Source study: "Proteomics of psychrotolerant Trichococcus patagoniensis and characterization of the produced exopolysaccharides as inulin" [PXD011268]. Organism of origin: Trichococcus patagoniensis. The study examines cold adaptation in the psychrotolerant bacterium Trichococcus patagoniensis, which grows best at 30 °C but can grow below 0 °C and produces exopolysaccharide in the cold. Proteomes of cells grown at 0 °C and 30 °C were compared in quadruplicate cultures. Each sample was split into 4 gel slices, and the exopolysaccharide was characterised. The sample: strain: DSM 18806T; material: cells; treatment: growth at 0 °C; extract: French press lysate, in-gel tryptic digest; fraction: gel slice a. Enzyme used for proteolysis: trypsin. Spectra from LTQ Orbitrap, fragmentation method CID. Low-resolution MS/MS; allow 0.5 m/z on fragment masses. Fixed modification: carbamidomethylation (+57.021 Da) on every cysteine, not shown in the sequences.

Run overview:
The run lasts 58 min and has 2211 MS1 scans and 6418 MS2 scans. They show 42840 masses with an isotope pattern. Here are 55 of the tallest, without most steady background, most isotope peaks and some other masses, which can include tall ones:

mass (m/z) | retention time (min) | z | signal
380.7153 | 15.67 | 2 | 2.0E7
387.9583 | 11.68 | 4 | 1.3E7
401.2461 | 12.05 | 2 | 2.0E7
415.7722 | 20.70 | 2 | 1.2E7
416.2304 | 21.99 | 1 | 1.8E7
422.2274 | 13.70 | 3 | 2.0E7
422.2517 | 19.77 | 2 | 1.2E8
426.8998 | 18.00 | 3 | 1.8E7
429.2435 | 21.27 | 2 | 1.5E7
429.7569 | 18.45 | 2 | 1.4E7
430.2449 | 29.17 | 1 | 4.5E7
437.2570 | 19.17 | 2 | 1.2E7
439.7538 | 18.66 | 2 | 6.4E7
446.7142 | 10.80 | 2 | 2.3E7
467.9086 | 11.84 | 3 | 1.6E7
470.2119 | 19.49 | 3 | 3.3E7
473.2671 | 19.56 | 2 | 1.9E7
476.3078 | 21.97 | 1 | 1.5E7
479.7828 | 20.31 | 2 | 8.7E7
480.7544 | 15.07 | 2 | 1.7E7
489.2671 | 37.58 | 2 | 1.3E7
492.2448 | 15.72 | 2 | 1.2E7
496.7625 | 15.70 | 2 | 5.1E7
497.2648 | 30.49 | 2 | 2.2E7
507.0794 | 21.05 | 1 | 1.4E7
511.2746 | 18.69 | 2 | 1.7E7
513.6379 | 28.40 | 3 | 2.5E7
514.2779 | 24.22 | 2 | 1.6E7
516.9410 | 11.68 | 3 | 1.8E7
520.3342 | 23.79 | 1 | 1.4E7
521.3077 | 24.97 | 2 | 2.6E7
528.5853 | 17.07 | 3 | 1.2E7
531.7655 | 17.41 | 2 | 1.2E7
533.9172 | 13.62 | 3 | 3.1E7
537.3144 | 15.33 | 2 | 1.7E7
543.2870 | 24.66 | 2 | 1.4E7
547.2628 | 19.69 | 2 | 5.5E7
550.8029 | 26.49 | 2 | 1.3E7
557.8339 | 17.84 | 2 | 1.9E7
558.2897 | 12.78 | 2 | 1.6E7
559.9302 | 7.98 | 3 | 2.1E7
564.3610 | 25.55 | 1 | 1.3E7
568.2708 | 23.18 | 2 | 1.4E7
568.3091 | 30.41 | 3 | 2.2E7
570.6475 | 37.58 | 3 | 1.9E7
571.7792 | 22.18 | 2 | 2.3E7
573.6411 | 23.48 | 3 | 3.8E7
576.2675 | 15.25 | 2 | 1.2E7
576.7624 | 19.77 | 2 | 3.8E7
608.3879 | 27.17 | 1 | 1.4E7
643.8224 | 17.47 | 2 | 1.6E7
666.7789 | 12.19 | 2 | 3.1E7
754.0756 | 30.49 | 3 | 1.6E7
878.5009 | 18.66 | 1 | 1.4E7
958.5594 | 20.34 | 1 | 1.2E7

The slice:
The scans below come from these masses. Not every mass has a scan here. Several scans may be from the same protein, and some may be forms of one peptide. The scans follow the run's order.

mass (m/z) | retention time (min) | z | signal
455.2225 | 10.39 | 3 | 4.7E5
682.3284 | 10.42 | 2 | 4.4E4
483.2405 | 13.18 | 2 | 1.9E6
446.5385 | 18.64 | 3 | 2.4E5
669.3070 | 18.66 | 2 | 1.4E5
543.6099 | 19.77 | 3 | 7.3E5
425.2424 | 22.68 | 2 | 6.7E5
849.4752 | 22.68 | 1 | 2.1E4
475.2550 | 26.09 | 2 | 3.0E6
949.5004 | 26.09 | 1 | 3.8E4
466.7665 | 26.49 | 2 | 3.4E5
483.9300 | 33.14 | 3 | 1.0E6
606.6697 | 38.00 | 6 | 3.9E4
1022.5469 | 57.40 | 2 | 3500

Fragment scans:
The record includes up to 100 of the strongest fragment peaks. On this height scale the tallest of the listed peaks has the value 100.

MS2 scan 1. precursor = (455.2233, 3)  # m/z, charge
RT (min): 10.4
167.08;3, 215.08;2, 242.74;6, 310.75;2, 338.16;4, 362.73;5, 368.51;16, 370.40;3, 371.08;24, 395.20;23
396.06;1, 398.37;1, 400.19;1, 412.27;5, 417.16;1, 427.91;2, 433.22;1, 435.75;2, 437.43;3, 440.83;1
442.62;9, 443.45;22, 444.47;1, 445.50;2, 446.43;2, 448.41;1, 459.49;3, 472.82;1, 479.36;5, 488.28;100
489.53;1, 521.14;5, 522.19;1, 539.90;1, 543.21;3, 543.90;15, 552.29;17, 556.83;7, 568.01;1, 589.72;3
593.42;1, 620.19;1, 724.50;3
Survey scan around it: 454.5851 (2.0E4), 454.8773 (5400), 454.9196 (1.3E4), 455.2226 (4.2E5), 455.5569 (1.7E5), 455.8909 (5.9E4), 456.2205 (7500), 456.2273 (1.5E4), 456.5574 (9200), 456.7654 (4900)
Match: EMQGENESLKAK
Confidence: almost certain, 99%
Protein: Alanine--tRNA ligase (alaS, A0A2T5IR94)
Peak labels: y6++ = 338.16; y7++ = 395.20; y9++ = 488.28; y10++ = 552.29; y10+++ = 368.51; b3-H2O = 371.08

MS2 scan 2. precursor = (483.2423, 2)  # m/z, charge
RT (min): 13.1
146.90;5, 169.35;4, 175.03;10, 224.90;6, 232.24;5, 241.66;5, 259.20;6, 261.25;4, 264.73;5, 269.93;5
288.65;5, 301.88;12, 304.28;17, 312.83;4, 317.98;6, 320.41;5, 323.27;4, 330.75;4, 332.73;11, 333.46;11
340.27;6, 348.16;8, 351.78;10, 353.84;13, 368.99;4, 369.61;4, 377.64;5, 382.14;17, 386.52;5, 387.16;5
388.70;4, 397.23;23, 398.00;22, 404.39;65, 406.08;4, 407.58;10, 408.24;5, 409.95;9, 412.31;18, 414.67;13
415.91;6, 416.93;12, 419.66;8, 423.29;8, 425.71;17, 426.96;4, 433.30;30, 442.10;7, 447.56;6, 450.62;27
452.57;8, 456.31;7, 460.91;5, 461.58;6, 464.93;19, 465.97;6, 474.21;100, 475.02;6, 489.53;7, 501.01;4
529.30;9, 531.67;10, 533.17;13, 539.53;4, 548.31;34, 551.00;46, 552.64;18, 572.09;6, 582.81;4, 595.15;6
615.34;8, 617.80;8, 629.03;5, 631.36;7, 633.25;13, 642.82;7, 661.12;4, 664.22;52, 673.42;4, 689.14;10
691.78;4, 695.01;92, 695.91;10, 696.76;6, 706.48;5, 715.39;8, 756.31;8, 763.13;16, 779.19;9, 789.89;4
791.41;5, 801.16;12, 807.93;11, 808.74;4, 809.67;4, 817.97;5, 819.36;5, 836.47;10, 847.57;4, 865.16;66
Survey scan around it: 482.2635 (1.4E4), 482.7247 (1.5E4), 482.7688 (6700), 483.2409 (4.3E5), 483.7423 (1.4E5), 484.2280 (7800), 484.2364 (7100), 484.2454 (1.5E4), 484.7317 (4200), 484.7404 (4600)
Match: no confident match

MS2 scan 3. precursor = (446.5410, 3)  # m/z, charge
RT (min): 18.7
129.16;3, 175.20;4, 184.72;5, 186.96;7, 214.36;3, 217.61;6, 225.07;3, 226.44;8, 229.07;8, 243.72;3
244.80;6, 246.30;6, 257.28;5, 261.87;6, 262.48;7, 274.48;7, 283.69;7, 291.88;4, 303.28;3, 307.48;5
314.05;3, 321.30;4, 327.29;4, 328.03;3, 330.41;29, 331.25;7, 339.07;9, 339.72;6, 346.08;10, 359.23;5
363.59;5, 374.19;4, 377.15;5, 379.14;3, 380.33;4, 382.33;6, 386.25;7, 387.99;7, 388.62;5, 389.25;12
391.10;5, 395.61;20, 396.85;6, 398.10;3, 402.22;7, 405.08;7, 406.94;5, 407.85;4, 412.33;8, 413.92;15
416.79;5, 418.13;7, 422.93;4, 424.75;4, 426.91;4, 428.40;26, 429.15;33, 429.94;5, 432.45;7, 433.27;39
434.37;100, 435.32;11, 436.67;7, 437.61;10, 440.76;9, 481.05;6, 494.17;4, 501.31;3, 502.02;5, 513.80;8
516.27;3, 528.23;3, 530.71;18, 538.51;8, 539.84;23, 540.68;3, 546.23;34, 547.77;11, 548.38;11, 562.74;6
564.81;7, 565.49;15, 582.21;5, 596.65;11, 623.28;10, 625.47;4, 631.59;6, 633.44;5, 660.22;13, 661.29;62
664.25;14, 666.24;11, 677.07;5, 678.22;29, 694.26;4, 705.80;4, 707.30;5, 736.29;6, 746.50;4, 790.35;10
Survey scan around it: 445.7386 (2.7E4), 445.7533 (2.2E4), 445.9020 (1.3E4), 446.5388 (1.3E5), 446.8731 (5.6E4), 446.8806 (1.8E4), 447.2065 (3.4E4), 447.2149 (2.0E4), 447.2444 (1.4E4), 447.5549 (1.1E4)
Match: RFELDENGDSR
Confidence: almost certain, 99%
Protein: Glutamate synthase (NADH) large subunit (C8U37_10539, A0A2T5IMV9)
Peak labels: y1 = 175.20; y3 = 377.15; y4 = 434.37; y5 = 548.38; y6++ = 339.07; b3 = 433.27; b4 = 546.23; b5 = 661.29; b6 = 790.35; b6++ = 395.61; y6-NH3 = 660.22; parent-H2O+++ = 440.76; y4 isotope = 435.32

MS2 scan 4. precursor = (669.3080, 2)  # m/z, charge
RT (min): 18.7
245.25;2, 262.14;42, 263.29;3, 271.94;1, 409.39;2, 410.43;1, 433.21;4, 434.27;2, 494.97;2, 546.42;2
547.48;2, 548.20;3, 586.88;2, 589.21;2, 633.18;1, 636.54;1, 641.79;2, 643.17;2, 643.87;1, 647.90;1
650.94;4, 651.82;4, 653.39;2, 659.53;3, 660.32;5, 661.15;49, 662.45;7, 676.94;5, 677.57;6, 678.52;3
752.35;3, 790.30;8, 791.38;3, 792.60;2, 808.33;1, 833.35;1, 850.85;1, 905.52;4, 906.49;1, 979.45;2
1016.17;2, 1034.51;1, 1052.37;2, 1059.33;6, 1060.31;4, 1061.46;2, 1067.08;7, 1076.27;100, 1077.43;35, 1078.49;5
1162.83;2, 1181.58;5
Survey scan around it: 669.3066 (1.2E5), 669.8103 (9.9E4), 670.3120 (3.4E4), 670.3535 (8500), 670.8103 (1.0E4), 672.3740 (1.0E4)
The same neutral mass as scan 3, in a different charge state and at about the same time. Shared peaks include that scan's b3, b6 and y5.
Match: RFELDENGDSR
Confidence: almost certain, 99%
Protein: Glutamate synthase (NADH) large subunit (C8U37_10539, A0A2T5IMV9)
Peak labels: y2 = 262.14; y5 = 548.20; y8 = 905.52; y10 = 1181.58; b3 = 433.21; b6 = 790.30; b9 = 1076.27; b5-H2O = 643.17; b9-NH3 = 1059.33; b6 isotope = 791.38; y8 isotope = 906.49; b9-NH3 isotope = 1060.31; b9 isotope = 1077.43

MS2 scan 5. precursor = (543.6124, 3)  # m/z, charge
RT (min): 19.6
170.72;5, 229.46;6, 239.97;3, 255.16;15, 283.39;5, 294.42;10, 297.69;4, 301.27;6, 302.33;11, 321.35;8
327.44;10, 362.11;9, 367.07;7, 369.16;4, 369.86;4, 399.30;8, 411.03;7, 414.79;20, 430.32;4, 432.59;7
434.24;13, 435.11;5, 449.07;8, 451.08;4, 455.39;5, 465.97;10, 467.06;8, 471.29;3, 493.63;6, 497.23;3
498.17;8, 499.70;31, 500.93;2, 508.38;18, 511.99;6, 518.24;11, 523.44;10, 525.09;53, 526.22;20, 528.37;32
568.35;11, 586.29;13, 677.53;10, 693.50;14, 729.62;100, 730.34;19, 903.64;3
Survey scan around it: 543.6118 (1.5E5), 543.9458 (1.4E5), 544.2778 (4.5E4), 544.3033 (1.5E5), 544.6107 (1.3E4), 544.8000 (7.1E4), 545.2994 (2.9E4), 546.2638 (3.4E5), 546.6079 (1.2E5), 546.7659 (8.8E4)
Match: unassigned

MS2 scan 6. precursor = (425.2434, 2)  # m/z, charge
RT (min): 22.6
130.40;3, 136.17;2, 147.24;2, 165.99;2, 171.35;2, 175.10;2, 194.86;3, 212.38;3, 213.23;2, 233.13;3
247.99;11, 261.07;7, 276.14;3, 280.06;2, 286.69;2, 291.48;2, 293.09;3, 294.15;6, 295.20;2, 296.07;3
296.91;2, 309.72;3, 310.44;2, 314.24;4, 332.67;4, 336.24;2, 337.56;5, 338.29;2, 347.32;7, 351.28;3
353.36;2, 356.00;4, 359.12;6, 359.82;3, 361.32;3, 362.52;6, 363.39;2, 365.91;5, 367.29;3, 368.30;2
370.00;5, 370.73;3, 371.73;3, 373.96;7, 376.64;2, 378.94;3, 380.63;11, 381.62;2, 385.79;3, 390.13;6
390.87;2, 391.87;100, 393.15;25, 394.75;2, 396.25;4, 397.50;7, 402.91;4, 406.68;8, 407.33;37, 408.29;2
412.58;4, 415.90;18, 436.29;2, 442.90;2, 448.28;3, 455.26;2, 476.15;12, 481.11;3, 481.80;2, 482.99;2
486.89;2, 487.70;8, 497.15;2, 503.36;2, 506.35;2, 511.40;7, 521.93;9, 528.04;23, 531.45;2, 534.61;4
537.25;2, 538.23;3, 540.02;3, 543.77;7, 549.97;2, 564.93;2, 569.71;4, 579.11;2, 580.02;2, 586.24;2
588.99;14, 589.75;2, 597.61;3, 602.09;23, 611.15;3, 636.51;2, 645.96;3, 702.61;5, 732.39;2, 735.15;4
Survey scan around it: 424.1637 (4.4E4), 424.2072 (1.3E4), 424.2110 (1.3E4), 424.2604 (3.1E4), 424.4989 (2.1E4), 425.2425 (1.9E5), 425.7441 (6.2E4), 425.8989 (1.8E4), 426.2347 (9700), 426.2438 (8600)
Match: M[Oxidation]LLIDTK
Confidence: highly likely, 95%
Protein: Glutamate synthase (NADH) large subunit (C8U37_10539, A0A2T5IMV9)
Peak labels: y2 = 247.99; y4 = 476.15; y5 = 588.99; b2 = 261.07; b5 = 602.09; b3-H2O = 356.00; parent-H2O++ = 415.90

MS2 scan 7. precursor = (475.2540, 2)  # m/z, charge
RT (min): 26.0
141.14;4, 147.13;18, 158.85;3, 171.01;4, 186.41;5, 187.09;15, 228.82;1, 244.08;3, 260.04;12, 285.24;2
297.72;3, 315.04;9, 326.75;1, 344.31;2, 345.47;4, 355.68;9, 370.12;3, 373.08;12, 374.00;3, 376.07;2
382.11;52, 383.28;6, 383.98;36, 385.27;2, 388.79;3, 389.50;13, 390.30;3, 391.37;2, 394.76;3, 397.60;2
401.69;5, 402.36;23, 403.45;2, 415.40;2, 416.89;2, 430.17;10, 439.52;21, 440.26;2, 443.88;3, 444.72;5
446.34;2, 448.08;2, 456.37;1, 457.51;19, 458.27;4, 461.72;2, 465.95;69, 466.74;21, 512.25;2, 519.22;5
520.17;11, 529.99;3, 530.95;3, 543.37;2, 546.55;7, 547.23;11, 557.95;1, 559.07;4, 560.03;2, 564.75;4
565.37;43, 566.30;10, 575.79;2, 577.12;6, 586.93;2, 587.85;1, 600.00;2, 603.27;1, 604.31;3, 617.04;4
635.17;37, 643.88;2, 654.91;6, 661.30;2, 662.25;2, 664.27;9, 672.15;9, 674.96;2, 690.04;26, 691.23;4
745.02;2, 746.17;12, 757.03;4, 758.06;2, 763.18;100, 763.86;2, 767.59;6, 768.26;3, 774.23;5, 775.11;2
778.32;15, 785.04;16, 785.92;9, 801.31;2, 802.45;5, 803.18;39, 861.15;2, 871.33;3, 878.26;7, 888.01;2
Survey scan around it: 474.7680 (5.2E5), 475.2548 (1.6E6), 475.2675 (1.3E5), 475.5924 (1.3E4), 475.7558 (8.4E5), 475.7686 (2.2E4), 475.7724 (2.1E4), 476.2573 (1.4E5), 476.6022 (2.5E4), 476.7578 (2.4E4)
Match: ADQDFIIK
Confidence: almost certain, 99%
Protein: Alanine--tRNA ligase (alaS, A0A2T5IR94)
Peak labels: y1 = 147.13; y2 = 260.04; y3 = 373.08; y4 = 520.17; y5 = 635.17; y6 = 763.18; y6++ = 382.11; y7 = 878.26; y7++ = 439.52; b2 = 187.09; b3 = 315.04; b4 = 430.17; b5 = 577.12; b6 = 690.04; b7 = 803.18; y6-NH3 = 746.17; b5-H2O = 559.07; b6-H2O = 672.15; a2 = 158.85; parent-H2O++ = 465.95; y3 isotope = 374.00; b6 isotope = 691.23

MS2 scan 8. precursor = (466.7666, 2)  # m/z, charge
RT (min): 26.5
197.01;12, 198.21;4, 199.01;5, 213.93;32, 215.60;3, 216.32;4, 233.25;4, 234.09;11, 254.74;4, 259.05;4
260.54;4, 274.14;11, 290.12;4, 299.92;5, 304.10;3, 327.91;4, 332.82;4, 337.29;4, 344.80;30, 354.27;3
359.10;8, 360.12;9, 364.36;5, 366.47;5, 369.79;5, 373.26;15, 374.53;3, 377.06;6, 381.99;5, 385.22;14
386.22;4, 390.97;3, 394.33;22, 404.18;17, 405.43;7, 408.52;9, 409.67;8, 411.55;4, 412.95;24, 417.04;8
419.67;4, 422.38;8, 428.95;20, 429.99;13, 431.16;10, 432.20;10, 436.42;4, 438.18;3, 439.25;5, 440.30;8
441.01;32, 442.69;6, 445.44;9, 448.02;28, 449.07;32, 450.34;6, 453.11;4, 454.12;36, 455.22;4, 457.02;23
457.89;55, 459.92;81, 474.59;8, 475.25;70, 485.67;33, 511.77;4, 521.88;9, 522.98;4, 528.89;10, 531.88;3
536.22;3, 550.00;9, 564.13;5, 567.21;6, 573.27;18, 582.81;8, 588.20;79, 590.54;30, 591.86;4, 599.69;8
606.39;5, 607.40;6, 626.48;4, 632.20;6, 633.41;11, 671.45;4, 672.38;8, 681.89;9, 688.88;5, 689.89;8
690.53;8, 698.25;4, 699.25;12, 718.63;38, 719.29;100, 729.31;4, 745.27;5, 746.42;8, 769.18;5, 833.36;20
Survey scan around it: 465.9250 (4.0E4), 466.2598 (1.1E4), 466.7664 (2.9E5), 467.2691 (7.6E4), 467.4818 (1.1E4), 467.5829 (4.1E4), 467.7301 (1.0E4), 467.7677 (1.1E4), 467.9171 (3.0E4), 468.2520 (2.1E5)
Match: VNMLAAVSK
Confidence: almost certain, 99%
Protein: Alanine--tRNA ligase (alaS, A0A2T5IR94)
Peak labels: y2 = 234.09; y4 = 404.18; y5 = 475.25; y6 = 588.20; y7 = 719.29; y7++ = 360.12; y8 = 833.36; b2 = 213.93; b3 = 344.80; b7 = 699.25; b2-NH3 = 197.01; b3-NH3 = 327.91; parent-H2O++ = 457.89

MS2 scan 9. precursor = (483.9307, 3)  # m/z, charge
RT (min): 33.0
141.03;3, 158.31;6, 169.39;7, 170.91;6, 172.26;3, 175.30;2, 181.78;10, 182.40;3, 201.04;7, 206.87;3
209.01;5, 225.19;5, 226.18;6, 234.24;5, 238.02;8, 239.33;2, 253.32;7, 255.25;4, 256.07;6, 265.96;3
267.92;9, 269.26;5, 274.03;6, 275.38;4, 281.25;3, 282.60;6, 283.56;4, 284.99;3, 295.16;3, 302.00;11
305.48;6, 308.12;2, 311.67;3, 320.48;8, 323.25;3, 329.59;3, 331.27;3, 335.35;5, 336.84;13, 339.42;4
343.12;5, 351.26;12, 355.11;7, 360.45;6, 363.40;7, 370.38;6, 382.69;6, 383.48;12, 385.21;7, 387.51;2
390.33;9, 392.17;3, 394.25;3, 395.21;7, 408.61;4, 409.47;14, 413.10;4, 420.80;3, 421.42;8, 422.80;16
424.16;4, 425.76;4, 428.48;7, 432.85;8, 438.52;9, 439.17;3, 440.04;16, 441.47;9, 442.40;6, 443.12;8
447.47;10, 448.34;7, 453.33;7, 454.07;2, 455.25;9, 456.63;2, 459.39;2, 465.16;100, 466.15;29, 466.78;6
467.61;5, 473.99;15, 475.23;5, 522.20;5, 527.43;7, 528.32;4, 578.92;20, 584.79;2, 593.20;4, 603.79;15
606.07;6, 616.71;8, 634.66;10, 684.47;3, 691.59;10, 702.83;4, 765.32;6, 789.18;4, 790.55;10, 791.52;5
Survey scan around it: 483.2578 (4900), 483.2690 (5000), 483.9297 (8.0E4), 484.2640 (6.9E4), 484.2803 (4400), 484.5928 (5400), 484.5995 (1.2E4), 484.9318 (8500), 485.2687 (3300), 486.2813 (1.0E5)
Match: unassigned

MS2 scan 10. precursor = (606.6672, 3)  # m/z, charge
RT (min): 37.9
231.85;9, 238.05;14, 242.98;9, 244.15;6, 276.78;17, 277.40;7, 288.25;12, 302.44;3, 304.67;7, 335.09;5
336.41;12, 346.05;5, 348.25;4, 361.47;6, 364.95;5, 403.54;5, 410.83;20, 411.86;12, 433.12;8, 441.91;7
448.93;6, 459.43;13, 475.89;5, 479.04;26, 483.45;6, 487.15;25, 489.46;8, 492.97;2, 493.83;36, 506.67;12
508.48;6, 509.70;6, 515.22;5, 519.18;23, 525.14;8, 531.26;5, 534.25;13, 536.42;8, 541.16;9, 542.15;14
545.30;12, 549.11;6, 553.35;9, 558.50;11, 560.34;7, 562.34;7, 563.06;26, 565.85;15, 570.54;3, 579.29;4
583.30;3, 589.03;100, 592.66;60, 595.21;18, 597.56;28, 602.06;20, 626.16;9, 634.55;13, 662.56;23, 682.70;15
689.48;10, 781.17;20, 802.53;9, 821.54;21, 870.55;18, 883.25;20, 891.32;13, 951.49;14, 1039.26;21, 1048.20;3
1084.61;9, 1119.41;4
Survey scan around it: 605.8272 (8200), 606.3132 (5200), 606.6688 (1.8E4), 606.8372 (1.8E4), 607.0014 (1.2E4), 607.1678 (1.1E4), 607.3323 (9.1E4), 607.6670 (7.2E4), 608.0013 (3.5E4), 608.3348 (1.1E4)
Match: no confident match

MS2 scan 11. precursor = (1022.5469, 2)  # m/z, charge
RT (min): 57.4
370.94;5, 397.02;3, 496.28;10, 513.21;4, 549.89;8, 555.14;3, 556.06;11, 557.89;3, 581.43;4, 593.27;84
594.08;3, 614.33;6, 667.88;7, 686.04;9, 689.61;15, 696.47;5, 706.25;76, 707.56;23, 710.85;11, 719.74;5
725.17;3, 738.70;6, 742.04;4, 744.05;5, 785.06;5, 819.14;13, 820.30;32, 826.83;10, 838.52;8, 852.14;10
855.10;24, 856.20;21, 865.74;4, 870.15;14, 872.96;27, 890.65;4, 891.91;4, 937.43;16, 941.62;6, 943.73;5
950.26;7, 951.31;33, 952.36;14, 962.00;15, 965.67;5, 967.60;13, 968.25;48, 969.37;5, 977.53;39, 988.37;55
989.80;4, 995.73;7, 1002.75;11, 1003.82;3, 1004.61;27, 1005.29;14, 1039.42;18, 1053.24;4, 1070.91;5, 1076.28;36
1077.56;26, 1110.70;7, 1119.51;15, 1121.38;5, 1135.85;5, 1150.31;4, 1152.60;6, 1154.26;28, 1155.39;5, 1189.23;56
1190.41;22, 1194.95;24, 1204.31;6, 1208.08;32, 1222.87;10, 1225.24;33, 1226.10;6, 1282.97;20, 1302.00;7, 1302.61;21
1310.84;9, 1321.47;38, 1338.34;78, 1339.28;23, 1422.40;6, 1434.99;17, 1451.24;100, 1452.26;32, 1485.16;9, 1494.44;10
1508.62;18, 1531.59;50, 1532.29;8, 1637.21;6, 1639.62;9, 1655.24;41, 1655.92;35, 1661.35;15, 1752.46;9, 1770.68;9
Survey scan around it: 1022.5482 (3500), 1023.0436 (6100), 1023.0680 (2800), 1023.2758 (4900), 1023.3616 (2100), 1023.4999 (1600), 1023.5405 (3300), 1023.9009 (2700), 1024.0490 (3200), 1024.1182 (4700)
Match: AVENVNDIIADAILGFDVR
Confidence: almost certain, 99%
Protein: Enolase (eno, A0A2T5IN80)
Peak labels: y5 = 593.27; y6 = 706.25; y7 = 819.14; y9 = 1005.29; y10 = 1076.28; y11 = 1189.23; y12 = 1302.61; y14 = 1531.59; y16++ = 872.96; y17++ = 937.43; b5 = 513.21; b7 = 742.04; b8 = 855.10; b9 = 968.25; b10 = 1039.42; b11 = 1154.26; b12 = 1225.24; b13 = 1338.34; b15 = 1508.62; b17 = 1770.68; y3-H2O = 370.94; b4-NH3 = 397.02; b7-NH3 = 725.17; b9-H2O = 950.26; y5 isotope = 594.08; b9 isotope = 969.37; b11 isotope = 1155.39; y11 isotope = 1190.41; b12 isotope = 1226.10; b13 isotope = 1339.28

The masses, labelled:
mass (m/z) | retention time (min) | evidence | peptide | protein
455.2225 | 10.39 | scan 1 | EMQGENESLKAK | alaS
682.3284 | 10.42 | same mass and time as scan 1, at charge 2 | EMQGENESLKAK | alaS
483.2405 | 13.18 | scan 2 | not assigned | -
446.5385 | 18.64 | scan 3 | RFELDENGDSR | Glutamate synthase (NADH) large subunit (A0A2T5IMV9)
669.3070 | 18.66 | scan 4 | RFELDENGDSR | Glutamate synthase (NADH) large subunit (A0A2T5IMV9)
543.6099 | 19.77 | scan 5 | not assigned | -
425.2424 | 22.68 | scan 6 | M[Oxidation]LLIDTK | Glutamate synthase (NADH) large subunit (A0A2T5IMV9)
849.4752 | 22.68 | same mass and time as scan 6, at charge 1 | M[Oxidation]LLIDTK | Glutamate synthase (NADH) large subunit (A0A2T5IMV9)
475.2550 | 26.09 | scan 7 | ADQDFIIK | alaS
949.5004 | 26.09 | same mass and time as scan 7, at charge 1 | ADQDFIIK | alaS
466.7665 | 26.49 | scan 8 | VNMLAAVSK | alaS
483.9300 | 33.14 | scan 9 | not assigned | -
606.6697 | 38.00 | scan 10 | not assigned | -
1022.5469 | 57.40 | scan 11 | AVENVNDIIADAILGFDVR | eno

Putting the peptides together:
- Scans 1, 7 and 8: 3 peptides of Alanine--tRNA ligase (alaS, A0A2T5IR94). These scans cover residues 347-354, 747-758 and 818-826 of its 883 residues.
- Scans 3, 4 and 6: 2 peptides of Glutamate synthase (NADH) large subunit (C8U37_10539, A0A2T5IMV9). These scans cover residues 414-420 and 921-931 of its 1525 residues.